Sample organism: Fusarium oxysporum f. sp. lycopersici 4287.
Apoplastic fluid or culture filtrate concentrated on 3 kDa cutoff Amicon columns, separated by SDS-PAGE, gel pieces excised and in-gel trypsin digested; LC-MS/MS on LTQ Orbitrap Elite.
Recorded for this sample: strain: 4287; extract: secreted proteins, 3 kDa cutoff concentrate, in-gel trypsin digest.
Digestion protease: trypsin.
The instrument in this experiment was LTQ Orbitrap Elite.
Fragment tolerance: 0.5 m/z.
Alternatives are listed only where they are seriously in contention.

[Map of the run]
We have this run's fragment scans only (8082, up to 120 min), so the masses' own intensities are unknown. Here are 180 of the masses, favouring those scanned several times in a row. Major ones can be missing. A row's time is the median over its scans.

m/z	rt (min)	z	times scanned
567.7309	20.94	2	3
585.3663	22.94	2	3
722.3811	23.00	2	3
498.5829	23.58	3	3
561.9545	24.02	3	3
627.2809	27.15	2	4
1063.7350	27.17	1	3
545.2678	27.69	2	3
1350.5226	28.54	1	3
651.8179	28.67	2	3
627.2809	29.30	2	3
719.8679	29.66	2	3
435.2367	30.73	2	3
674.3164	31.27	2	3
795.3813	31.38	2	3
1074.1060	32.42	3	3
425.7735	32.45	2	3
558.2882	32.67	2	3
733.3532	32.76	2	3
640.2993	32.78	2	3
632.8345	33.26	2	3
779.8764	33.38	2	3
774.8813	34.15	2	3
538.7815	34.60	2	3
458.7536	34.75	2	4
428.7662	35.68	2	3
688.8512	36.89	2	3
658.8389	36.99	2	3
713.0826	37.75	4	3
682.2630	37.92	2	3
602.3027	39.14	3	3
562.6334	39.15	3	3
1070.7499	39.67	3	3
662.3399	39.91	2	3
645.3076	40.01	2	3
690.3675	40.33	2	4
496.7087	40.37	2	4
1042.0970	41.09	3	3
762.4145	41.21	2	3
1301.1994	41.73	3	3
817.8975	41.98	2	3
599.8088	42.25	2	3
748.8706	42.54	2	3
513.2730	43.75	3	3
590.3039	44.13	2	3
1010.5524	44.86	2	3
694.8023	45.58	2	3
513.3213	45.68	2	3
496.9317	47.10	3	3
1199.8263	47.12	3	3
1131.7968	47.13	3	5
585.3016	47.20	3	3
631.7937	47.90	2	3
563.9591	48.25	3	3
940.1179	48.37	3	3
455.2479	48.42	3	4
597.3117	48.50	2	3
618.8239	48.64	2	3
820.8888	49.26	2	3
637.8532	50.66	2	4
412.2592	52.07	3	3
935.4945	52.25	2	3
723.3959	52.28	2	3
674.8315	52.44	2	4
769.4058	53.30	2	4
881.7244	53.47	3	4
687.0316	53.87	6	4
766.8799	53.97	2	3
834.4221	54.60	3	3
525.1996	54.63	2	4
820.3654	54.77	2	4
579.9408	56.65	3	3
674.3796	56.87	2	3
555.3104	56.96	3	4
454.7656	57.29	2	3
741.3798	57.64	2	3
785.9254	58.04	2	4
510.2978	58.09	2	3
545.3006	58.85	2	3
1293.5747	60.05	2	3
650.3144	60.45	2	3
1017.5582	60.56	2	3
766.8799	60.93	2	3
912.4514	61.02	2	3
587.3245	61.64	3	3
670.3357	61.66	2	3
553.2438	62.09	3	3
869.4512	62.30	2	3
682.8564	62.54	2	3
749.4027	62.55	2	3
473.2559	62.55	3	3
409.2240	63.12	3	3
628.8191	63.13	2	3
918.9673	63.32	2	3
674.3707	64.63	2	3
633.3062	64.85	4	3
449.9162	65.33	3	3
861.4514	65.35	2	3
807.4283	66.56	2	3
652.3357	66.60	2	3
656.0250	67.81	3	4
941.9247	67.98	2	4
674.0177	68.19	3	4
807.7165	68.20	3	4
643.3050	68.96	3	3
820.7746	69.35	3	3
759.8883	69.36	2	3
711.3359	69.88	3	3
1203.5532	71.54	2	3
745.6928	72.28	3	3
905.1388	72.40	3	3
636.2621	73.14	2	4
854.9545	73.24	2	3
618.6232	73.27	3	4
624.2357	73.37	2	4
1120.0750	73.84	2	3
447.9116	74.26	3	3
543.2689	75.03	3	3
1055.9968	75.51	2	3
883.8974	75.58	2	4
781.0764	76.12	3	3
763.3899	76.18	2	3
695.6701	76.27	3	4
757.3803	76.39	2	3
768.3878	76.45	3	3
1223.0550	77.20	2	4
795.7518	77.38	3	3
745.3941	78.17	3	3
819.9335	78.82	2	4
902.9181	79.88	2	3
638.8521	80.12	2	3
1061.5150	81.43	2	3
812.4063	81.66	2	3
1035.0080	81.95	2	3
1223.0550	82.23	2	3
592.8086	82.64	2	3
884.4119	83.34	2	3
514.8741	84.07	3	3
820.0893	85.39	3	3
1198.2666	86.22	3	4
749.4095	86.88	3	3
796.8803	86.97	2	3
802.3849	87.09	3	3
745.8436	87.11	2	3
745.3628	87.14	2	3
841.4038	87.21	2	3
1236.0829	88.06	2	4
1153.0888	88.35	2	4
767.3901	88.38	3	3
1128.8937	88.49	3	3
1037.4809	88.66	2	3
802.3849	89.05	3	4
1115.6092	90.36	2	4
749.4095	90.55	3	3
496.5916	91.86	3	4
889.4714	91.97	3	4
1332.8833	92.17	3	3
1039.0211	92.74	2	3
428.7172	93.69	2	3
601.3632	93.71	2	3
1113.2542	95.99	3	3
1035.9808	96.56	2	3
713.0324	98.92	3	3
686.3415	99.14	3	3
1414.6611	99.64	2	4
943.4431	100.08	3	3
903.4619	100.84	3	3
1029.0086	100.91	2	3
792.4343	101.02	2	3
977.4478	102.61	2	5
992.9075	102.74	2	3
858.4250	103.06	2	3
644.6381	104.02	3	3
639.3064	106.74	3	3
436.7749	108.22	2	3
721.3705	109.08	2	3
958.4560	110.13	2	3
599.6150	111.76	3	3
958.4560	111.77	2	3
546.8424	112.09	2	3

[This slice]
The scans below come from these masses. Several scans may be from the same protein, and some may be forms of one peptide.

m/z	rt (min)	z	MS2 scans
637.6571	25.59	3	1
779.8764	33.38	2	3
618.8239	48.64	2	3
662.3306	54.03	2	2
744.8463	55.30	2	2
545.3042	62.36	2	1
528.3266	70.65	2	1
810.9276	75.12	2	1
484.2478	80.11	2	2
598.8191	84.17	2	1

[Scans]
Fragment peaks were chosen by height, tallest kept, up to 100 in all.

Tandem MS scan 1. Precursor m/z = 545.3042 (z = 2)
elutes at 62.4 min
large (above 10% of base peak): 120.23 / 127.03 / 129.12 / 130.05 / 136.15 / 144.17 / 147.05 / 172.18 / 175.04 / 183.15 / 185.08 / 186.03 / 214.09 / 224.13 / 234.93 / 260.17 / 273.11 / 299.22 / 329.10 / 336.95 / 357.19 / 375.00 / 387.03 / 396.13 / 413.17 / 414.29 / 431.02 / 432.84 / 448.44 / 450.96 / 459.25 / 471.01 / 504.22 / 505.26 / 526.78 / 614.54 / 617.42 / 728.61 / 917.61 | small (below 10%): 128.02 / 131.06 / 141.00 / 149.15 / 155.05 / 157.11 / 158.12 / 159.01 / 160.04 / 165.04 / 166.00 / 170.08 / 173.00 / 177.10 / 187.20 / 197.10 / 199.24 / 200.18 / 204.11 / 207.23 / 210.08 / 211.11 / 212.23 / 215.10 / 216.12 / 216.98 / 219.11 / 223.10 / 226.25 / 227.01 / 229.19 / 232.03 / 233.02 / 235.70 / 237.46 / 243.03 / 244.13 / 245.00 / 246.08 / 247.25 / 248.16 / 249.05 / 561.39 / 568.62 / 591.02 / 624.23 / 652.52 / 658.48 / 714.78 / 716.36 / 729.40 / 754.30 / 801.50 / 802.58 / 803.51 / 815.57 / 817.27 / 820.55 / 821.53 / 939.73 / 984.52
Top candidate: ERANGTVSKK [0.20]; GRM[+15.9949]SGNLLPK with an M+1 precursor [0.10]; another sequence or form [0.70]
The fragments do not clearly separate these candidates.
Source protein: AAA+ ATPase domain-containing protein (FOXG_11455, A0A0J9VLN3), if the peptide is right
Assigned peaks for the leading candidate: 357.19 is b3+ | 147.05 is y1+ | 129.12 is y1-H2O+ | 471.01 is b4+ | 329.10 is a3+ | 716.36 is y7-NH3+

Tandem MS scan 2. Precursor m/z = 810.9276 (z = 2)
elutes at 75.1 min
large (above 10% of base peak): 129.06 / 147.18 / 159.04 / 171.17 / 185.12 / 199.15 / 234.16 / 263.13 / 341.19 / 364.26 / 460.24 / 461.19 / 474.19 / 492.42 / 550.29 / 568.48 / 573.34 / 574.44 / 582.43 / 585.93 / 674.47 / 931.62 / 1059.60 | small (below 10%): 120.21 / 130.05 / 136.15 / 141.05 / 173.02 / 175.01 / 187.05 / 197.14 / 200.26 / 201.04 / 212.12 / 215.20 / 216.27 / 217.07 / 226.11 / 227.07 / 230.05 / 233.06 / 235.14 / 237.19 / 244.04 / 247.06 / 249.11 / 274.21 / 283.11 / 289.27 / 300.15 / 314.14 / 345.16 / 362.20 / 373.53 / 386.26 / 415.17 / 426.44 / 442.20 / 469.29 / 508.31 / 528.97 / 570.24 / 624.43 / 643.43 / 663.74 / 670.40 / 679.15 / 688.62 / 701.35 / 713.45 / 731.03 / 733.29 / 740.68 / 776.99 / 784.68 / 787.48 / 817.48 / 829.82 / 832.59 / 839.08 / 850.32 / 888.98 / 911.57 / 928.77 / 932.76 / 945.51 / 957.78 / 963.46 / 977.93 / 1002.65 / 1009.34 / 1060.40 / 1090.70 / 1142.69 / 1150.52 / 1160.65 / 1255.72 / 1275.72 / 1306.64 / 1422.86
Top candidate: VVFDTGASGITLPESK [0.99]
Source protein: Peptidase A1 domain-containing protein (FOXG_15833, A0A0J9W5S2)
Assigned peaks: 460.24 is y4+ | 171.17 is a2+ | 199.15 is b2+ | 234.16 is y2+ | 931.62 is y9+ | 573.34 is y5+ | 674.47 is y6+ | 1059.60 is y11+ | 129.06 is y1-H2O+ | 147.18 is y1+ | 120.21 is F immonium | 442.20 is y4-H2O+ | 1160.65 is y12+ | 1275.72 is y13+ | 1002.65 is y10+ | 345.16 is y3-H2O+ | 1422.86 is y14+ | 787.48 is y7+ | 932.76 is y9+ isotope | 1142.69 is y12-H2O+

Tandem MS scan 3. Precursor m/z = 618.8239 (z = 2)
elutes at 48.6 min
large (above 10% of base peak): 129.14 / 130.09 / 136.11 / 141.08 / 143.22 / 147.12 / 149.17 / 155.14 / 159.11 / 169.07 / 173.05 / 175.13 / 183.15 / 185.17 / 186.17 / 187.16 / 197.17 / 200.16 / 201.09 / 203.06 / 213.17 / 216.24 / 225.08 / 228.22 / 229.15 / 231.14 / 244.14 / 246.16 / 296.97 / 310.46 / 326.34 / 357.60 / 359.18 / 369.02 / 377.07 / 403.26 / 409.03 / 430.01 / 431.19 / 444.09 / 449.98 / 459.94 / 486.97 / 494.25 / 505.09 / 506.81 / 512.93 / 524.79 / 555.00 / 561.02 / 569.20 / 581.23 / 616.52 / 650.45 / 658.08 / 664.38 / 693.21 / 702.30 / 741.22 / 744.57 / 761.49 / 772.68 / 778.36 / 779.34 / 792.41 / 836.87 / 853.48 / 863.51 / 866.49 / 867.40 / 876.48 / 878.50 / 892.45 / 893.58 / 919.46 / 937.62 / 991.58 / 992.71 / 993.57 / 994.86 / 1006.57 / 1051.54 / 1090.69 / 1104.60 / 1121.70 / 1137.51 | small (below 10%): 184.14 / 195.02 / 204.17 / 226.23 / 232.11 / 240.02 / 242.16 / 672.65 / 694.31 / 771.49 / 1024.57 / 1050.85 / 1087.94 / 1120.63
Top candidate: VMNLDRFDVK [0.99]
Source protein: Catalase-peroxidase (katG, A0A8H5ENG7)
Assigned peaks: 991.58 is b8+ | 129.14 is y1-H2O+ | 203.06 is a2+ | 147.12 is y1+ | 246.16 is y2+ | 1006.57 is y8+ | 779.34 is y6+ | 892.45 is y7+ | 229.15 is y2-NH3+ | 213.17 is b2-H2O+ | 231.14 is b2+ | 228.22 is y2-H2O+ | 1137.51 is y9+ | 664.38 is y5+ | 893.58 is y7+ isotope | 992.71 is b8+ isotope | 876.48 is b7+

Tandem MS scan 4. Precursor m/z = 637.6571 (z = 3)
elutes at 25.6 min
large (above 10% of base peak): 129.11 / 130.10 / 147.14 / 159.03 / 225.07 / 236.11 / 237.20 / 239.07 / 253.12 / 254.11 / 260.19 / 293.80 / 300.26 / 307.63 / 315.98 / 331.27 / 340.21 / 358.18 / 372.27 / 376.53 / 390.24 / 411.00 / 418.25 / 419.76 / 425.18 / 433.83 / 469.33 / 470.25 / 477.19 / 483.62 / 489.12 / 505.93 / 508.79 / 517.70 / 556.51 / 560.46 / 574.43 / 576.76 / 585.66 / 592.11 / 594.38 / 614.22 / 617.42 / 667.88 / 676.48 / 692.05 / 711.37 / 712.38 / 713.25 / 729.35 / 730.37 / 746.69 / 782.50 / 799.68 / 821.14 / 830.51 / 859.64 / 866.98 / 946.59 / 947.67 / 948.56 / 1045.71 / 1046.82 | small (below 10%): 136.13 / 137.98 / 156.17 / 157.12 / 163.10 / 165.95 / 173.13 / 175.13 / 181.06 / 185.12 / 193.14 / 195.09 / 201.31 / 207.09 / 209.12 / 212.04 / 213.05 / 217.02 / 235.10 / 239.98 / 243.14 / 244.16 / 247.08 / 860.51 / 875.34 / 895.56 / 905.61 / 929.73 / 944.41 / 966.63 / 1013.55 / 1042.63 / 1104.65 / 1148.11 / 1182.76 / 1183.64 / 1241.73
Top candidate: DHHTTHHVSIEGAASAIK [0.99]
Source protein: chitinase (FOXG_17332, A0A0J9WVW9)
Assigned peaks: 253.12 is b2+ | 433.83 is b7++ | 147.14 is y1+ | 946.59 is y10+ | 592.11 is y12++ | 130.10 is y1-NH3+ | 947.67 is y10+ isotope | 711.37 is y14++ or b6-H2O+ | 225.07 is a2+ | 574.43 is b10-H2O++ | 260.19 is y2+ | 617.42 is y7+ | 129.11 is y1-H2O+ | 390.24 is b3+ | 418.25 is y4+ | 729.35 is b6+ | 821.14 is y16-H2O++ | 676.48 is b12++ | 1045.71 is y11+ | 859.64 is y9+ | 331.27 is y3+ | 560.46 is y6+ | 1046.82 is y11+ isotope | 1182.76 is y12+ | 860.51 is y9+ isotope | 235.10 is b2-H2O+ | 243.14 is y2-NH3+ | 1183.64 is y12+ isotope

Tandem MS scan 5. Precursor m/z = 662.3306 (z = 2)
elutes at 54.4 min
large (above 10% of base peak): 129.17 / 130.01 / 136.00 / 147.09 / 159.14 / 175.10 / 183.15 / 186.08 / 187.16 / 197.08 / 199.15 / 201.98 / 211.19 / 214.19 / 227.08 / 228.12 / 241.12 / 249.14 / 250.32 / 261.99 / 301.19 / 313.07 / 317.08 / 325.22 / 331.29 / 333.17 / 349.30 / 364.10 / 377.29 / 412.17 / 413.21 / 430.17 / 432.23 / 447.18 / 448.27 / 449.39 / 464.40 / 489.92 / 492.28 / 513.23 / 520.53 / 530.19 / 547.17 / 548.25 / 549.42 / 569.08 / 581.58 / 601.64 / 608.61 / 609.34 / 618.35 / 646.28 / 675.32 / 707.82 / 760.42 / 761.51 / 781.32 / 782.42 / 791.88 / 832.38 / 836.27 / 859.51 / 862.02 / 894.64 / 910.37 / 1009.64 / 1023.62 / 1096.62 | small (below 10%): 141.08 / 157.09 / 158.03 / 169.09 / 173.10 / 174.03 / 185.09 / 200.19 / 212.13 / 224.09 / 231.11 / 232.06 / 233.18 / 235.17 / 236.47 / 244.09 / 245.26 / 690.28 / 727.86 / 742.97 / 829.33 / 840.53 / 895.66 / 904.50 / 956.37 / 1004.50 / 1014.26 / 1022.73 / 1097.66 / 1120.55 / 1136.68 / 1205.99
Top candidate: LNSDIYADVASR [0.99]
Source protein: Uncharacterized protein (FOXG_10810, A0A0J9WQE9)
Assigned peaks: 781.32 is y7+ | 432.23 is y4+ | 618.35 is y6+ | 413.21 is b4-NH3+ | 228.12 is b2+ | 430.17 is b4+ | 547.17 is y5+ | 136.00 is Y immonium | 1096.62 is y10+ | 175.10 is y1+ | 412.17 is b4-H2O+ | 782.42 is y7+ isotope | 333.17 is y3+ | 530.19 is y5-NH3+ | 261.99 is y2+ | 211.19 is b2-NH3+ | 1097.66 is y10+ isotope | 244.09 is y2-H2O+ | 157.09 is y1-H2O+

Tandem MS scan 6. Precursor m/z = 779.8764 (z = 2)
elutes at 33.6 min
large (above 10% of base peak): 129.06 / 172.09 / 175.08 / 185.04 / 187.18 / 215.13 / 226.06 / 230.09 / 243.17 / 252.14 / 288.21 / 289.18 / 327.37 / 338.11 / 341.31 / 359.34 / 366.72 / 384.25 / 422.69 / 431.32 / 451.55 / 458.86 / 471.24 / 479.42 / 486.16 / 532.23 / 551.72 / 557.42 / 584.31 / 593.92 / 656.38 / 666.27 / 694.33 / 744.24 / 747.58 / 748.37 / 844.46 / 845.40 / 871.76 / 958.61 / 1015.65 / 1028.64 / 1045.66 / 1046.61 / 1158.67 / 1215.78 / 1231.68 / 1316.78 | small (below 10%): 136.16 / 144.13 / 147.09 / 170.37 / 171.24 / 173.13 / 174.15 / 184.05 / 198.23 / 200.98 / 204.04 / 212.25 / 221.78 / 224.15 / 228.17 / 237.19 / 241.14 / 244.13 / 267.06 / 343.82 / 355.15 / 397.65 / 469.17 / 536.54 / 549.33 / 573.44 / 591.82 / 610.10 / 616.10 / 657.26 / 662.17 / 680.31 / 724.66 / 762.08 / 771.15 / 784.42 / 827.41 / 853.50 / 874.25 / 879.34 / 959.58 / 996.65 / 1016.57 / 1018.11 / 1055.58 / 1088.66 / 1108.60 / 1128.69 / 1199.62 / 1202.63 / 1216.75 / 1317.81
Top candidate: NGATGLSNPNTEDIR [0.99]
Source protein: Uncharacterized protein (FOXG_10810, A0A0J9WQE9)
Assigned peaks: 844.46 is y7+ | 288.21 is y2+ | 1045.66 is y9+ | 958.61 is y8+ | 243.17 is b3+ | 1215.78 is y11+ | 172.09 is b2+ | 215.13 is a3+ | 845.40 is y7+ isotope | 226.06 is b3-NH3+ | 1316.78 is y12+ | 175.08 is y1+ | 384.25 is b5-NH3+ | 1158.67 is y10+ | 747.58 is y6+ | 584.31 is b7-NH3+ | 532.23 is y4+ | 1046.61 is y9+ isotope | 1216.75 is y11+ isotope | 144.13 is a2+ | 771.15 is p-H2O++ | 784.42 is a9+ | 1128.69 is a12+ | 959.58 is y8+ isotope | 827.41 is y7-NH3+ | 1317.81 is y12+ isotope

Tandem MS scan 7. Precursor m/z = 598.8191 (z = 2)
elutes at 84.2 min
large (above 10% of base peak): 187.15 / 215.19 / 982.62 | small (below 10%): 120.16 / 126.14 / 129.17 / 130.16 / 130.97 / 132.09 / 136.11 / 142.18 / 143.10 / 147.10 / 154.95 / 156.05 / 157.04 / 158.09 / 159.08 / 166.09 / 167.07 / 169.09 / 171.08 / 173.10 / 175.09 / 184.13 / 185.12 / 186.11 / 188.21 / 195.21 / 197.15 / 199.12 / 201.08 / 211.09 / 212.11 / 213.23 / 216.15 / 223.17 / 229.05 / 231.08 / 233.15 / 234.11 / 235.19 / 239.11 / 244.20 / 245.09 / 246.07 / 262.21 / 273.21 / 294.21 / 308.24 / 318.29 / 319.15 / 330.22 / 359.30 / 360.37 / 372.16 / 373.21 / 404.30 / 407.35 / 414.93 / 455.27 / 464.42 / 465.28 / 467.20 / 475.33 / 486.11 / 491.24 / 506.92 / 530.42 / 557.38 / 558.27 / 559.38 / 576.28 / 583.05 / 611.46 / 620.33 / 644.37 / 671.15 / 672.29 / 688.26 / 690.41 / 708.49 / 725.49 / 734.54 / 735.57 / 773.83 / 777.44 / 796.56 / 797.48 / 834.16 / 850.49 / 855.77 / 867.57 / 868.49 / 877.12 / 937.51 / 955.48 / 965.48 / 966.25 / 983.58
Top candidate: TLDAANFGLFK [0.99]
Source protein: Uncharacterized protein (FOXG_10810, A0A0J9WQE9)
Assigned peaks: 187.15 is a2+ | 982.62 is y9+ | 215.19 is b2+ | 294.21 is y2+ | 464.42 is y4+ | 330.22 is b3+ | 611.46 is y5+ | 867.57 is y8+ | 983.58 is y9+ isotope | 407.35 is y3+ | 796.56 is y7+ | 147.10 is y1+ | 725.49 is y6+ | 129.17 is y1-H2O+ | 373.21 is a4+ | 797.48 is y7+ isotope | 868.49 is y8+ isotope | 708.49 is y6-NH3+

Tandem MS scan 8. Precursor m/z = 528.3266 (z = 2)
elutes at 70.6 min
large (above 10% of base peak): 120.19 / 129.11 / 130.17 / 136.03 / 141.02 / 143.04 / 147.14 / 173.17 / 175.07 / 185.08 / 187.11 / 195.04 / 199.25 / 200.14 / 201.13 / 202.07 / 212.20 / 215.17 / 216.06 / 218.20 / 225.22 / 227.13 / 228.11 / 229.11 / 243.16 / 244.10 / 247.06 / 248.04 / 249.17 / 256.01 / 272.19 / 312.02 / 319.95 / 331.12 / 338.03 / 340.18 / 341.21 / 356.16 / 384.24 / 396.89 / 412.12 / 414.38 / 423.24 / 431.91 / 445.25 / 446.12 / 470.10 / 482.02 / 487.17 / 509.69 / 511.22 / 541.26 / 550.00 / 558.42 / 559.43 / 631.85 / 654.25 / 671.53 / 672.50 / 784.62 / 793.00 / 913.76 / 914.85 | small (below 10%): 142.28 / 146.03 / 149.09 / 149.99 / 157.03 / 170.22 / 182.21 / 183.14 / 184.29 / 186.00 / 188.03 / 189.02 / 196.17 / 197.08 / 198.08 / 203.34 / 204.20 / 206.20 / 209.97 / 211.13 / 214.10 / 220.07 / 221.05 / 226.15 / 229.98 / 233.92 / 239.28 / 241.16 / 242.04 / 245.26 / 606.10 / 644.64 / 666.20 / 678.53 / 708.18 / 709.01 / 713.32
Top candidate: AAELLINLAK [0.99]
Source protein: FAD dependent oxidoreductase domain-containing protein (FOXG_09110, A0A0J9WNY9)
Assigned peaks: 143.04 is b2+ | 671.53 is y6+ | 272.19 is b3+ | 558.42 is y5+ | 784.62 is y7+ | 445.25 is y4+ | 147.14 is y1+ | 129.11 is y1-H2O+ | 672.50 is y6+ isotope | 218.20 is y2+ | 913.76 is y8+ | 559.43 is y5+ isotope

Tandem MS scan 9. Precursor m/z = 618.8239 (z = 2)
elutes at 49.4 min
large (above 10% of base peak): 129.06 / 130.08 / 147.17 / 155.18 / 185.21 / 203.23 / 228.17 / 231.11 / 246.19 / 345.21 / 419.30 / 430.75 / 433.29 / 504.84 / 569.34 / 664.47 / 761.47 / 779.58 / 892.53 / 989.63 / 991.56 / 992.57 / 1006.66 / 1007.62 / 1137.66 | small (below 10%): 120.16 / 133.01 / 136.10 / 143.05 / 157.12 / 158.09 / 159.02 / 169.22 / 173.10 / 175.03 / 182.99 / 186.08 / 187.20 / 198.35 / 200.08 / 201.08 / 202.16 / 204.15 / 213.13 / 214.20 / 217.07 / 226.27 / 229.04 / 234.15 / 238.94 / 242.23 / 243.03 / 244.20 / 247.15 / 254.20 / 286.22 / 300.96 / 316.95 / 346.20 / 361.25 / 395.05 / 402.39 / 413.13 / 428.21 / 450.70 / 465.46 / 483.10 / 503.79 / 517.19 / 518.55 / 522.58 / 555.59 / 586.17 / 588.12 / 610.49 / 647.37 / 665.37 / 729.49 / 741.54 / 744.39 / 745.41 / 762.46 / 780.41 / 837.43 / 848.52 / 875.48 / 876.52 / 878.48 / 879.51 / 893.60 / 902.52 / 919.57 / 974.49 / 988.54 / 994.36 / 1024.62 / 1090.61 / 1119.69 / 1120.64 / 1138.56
Same precursor as scan 3. The peaks in common include that scan's b8+, y1+, y2+, y5+, y6+, y7+, y8+ and y9+.
Top candidate: VMNLDRFDVK [0.99]
Source protein: Catalase-peroxidase (katG, A0A8H5ENG7)
Assigned peaks: 991.56 is b8+ | 246.19 is y2+ | 203.23 is a2+ | 1006.66 is y8+ | 147.17 is y1+ | 129.06 is y1-H2O+ | 892.53 is y7+ | 992.57 is b8+ isotope | 779.58 is y6+ | 761.47 is y6-H2O+ | 1007.62 is y8+ isotope | 231.11 is b2+ | 569.34 is y9++ | 228.17 is y2-H2O+ | 989.63 is y8-NH3+ | 1137.66 is y9+ | 664.47 is y5+ | 345.21 is b3+ | 875.48 is y7-NH3+ | 1090.61 is b9+ | 893.60 is y7+ isotope | 729.49 is b6+ | 988.54 is y8-H2O+ | 647.37 is y5-NH3+ | 876.52 is b7+ | 361.25 is y3+ | 1138.56 is y9+ isotope | 974.49 is b8-NH3+ | 848.52 is a7+ | 1120.64 is y9-NH3+ | 1119.69 is y9-H2O+ | 213.13 is b2-H2O+ | 780.41 is y6+ isotope | 120.16 is F immonium

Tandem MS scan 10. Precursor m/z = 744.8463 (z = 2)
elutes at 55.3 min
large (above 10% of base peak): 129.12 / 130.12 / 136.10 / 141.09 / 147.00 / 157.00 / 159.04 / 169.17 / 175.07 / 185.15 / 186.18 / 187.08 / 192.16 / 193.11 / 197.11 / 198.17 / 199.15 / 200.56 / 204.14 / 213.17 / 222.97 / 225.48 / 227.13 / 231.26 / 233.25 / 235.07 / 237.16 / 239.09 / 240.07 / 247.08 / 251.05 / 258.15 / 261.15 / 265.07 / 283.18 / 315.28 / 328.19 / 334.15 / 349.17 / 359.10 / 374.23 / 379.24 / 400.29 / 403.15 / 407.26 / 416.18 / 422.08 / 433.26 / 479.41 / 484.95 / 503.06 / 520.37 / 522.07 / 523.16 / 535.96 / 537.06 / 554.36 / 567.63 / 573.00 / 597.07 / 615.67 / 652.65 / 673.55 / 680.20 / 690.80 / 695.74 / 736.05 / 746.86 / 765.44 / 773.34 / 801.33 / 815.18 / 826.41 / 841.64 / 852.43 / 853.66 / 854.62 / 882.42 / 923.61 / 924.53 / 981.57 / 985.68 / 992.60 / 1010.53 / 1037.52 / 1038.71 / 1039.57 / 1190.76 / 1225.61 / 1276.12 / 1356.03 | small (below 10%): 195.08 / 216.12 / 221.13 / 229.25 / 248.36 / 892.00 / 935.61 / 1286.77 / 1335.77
Top candidate: YTGEDASIDYLGGK [0.99]
Source protein: Peptidase A1 domain-containing protein (FOXG_15833, A0A0J9W5S2)
Assigned peaks: 129.12 is y1-H2O+ | 237.16 is a2+ | 374.23 is y4+ | 537.06 is y5+ | 265.07 is b2+ | 261.15 is y3+ | 433.26 is b4-H2O+ | 736.05 is p-H2O++ | 204.14 is y2+ | 765.44 is y7+ | 852.43 is y8+ | 247.08 is b2-H2O+ | 147.00 is y1+ | 923.61 is y9+ | 924.53 is y9+ isotope

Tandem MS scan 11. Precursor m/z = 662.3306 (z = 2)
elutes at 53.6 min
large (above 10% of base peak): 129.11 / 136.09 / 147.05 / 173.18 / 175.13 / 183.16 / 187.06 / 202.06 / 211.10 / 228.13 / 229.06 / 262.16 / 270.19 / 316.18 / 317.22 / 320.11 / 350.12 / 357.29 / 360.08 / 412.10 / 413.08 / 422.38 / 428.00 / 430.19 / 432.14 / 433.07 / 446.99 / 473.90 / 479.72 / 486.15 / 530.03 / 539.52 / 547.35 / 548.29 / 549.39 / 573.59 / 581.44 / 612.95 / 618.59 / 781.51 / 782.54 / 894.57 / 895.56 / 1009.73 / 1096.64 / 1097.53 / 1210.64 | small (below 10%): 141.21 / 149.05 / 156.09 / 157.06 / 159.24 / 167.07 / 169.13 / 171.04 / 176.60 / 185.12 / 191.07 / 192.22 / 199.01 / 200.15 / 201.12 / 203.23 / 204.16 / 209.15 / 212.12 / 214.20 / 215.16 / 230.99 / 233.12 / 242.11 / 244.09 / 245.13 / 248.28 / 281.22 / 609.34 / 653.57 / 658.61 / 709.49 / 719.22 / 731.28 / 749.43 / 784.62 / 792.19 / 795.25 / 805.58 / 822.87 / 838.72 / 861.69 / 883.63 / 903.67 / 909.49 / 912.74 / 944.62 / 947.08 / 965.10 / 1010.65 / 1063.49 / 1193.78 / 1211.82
Same precursor as scan 5. The peaks in common include that scan's b4+, y1+, y2+, y4+, y5+, y6+, y7+ and y10+.
Top candidate: LNSDIYADVASR [0.99]
Source protein: Uncharacterized protein (FOXG_10810, A0A0J9WQE9)
Assigned peaks: 781.51 is y7+ | 618.59 is y6+ | 432.14 is y4+ | 228.13 is b2+ | 1096.64 is y10+ | 894.57 is y8+ | 782.54 is y7+ isotope | 547.35 is y5+ | 413.08 is b4-NH3+ | 412.10 is b4-H2O+ | 175.13 is y1+ | 430.19 is b4+ | 1009.73 is y9+ | 316.18 is y3-NH3+ | 262.16 is y2+ | 895.56 is y8+ isotope | 1210.64 is y11+ | 1097.53 is y10+ isotope | 211.10 is b2-NH3+ | 136.09 is Y immonium | 653.57 is p-H2O++ | 200.15 is a2+ | 245.13 is y2-NH3+ | 1010.65 is y9+ isotope | 1211.82 is y11+ isotope

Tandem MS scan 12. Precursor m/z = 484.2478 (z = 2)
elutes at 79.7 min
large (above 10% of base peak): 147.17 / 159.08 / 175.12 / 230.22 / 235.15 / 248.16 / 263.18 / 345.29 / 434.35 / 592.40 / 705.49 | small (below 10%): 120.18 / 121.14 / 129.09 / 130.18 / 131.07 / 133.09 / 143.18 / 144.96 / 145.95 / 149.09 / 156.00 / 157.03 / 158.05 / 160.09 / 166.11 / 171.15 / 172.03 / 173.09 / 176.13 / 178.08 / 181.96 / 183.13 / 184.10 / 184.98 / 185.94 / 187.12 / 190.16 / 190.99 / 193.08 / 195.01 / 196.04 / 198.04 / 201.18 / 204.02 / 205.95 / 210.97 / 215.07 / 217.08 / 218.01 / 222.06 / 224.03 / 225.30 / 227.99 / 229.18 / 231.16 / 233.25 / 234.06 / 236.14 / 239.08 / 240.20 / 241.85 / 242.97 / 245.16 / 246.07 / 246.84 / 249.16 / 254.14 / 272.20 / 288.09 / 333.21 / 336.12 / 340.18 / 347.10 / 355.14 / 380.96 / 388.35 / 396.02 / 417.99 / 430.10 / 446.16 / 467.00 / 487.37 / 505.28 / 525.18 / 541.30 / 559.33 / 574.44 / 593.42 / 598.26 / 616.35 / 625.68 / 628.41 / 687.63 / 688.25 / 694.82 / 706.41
Top candidate: DFISAWTK [0.99]
Source protein: Catalase-peroxidase (katG, A0A8H5ENG7)
Assigned peaks: 235.15 is a2+ | 159.08 is W immonium | 592.40 is y5+ | 248.16 is y2+ | 263.18 is b2+ | 705.49 is y6+ | 434.35 is y3+ | 147.17 is y1+ | 230.22 is y2-H2O+ | 130.18 is y1-NH3+ | 505.28 is y4+ | 120.18 is F immonium | 593.42 is y5+ isotope | 245.16 is b2-H2O+ | 574.44 is y5-H2O+ | 487.37 is y4-H2O+ | 706.41 is y6+ isotope

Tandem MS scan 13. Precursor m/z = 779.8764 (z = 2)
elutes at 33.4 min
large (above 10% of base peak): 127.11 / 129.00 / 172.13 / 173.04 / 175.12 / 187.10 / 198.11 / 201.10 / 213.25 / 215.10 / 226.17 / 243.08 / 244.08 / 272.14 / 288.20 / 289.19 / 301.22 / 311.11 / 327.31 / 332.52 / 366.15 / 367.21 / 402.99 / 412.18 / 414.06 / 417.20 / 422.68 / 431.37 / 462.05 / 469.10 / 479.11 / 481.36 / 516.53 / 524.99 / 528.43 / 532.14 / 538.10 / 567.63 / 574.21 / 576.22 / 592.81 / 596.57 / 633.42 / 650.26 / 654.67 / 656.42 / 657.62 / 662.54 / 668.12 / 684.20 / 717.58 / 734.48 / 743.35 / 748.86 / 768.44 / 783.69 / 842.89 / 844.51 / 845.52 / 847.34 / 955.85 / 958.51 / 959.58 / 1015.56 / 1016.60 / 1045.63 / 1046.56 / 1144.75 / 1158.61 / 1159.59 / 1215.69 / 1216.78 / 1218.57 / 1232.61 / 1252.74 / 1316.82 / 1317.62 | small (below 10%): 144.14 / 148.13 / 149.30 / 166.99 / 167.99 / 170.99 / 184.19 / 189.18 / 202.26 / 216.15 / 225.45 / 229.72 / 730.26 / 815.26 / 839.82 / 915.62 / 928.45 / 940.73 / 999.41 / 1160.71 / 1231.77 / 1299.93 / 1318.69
The same precursor as scan 6 and at about the same time. Shared peaks include scan 6's y1+, y2+, y7+, y8+, y9+, y10+, y11+ and y12+.
Top candidate: NGATGLSNPNTEDIR [0.99]
Source protein: Uncharacterized protein (FOXG_10810, A0A0J9WQE9)
Assigned peaks: 288.20 is y2+ | 844.51 is y7+ | 172.13 is b2+ | 845.52 is y7+ isotope | 1045.63 is y9+ | 215.10 is a3+ | 243.08 is b3+ | 226.17 is b3-NH3+ | 958.51 is y8+ | 1215.69 is y11+ | 1046.56 is y9+ isotope | 175.12 is y1+ | 959.58 is y8+ isotope | 1158.61 is y10+ | 633.42 is y5+ | 1316.82 is y12+ | 1216.78 is y11+ isotope | 1159.59 is y10+ isotope | 144.14 is a2+

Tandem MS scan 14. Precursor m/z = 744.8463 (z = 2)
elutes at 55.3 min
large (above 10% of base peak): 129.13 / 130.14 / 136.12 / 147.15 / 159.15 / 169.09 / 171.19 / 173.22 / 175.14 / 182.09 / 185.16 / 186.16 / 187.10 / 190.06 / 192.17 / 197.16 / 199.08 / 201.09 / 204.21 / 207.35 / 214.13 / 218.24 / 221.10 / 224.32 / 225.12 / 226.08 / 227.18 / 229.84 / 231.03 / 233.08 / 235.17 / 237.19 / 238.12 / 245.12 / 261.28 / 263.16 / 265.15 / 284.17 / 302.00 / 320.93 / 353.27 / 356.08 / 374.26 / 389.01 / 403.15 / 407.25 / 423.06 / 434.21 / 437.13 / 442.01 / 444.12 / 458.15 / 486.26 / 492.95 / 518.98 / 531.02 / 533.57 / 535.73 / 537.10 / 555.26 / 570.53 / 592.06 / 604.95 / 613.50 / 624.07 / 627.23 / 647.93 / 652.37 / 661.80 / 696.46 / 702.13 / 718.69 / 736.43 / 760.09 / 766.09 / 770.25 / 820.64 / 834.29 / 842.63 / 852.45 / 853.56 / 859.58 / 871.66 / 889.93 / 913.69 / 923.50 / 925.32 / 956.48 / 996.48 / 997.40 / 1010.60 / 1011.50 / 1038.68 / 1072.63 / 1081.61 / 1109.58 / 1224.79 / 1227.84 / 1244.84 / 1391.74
The same precursor as scan 10 and at about the same time. Recurring here: that scan's b2+, y1+, y2+, y3+, y4+, y8+ and y9+.
Top candidate: YTGEDASIDYLGGK [0.99]
Source protein: Peptidase A1 domain-containing protein (FOXG_15833, A0A0J9W5S2)
Assigned peaks: 129.13 is y1-H2O+ | 237.19 is a2+ | 265.15 is b2+ | 652.37 is y6+ | 261.28 is y3+ | 147.15 is y1+ | 374.26 is y4+ | 852.45 is y8+ | 187.10 is y2-NH3+ | 853.56 is y8+ isotope | 186.16 is y2-H2O+ | 923.50 is y9+ | 204.21 is y2+ | 1038.68 is y10+

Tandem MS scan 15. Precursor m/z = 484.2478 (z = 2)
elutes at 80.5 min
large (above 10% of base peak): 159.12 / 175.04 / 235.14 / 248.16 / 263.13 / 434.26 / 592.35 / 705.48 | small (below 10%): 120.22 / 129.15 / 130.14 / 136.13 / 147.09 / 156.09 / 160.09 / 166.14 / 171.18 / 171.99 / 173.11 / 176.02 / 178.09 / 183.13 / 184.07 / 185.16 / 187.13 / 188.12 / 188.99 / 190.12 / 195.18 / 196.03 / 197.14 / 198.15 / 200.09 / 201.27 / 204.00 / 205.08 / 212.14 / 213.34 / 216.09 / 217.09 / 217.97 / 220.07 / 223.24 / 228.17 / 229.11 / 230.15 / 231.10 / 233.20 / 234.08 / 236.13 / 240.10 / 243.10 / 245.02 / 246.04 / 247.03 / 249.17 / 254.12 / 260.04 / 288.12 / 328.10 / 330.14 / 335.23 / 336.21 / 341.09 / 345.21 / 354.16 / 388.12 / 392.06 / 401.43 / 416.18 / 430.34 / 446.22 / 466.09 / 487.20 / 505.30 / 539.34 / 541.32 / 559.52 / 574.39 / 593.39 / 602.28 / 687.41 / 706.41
Same precursor as scan 12. The peaks in common include that scan's b2+, y1+, y2+, y3+, y4+, y5+ and y6+.
Top candidate: DFISAWTK [0.99]
Source protein: Catalase-peroxidase (katG, A0A8H5ENG7)
Assigned peaks: 235.14 is a2+ | 159.12 is W immonium | 592.35 is y5+ | 248.16 is y2+ | 705.48 is y6+ | 263.13 is b2+ | 434.26 is y3+ | 130.14 is y1-NH3+ | 230.15 is y2-H2O+ | 147.09 is y1+ | 120.22 is F immonium | 129.15 is y1-H2O+ | 505.30 is y4+ | 593.39 is y5+ isotope | 245.02 is b2-H2O+ | 574.39 is y5-H2O+ | 706.41 is y6+ isotope

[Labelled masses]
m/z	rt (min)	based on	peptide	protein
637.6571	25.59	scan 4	DHHTTHHVSIEGAASAIK	chitinase (A0A0J9WVW9)
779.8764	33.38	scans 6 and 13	NGATGLSNPNTEDIR	Uncharacterized protein (A0A0J9WQE9)
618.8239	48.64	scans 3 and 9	VMNLDRFDVK	katG
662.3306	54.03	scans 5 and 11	LNSDIYADVASR	Uncharacterized protein (A0A0J9WQE9)
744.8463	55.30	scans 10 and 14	YTGEDASIDYLGGK	Peptidase A1 domain-containing protein (A0A0J9W5S2)
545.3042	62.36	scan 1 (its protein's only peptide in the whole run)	ERANGTVSKK (only a guess)	AAA+ ATPase domain-containing protein (A0A0J9VLN3), if the peptide is right (rests on one peptide)
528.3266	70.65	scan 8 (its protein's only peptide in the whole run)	AAELLINLAK	FAD dependent oxidoreductase domain-containing protein (A0A0J9WNY9) (rests on one peptide)
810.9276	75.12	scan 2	VVFDTGASGITLPESK	Peptidase A1 domain-containing protein (A0A0J9W5S2)
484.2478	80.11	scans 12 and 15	DFISAWTK	katG
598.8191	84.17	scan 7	TLDAANFGLFK	Uncharacterized protein (A0A0J9WQE9)

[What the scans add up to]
- Scans 2, 10 and 14: 2 peptides of Peptidase A1 domain-containing protein (FOXG_15833, A0A0J9W5S2). These scans cover residues 92-105 and 253-268 of its 384 residues.
- Scans 3, 9, 12 and 15: 2 peptides of Catalase-peroxidase (katG, A0A8H5ENG7). These scans cover residues 757-774 of its 777 residues.
- Scans 5, 6, 7, 11 and 13: 3 peptides of Uncharacterized protein (FOXG_10810, A0A0J9WQE9). These scans cover residues 69-79, 108-119 and 137-151 of its 184 residues.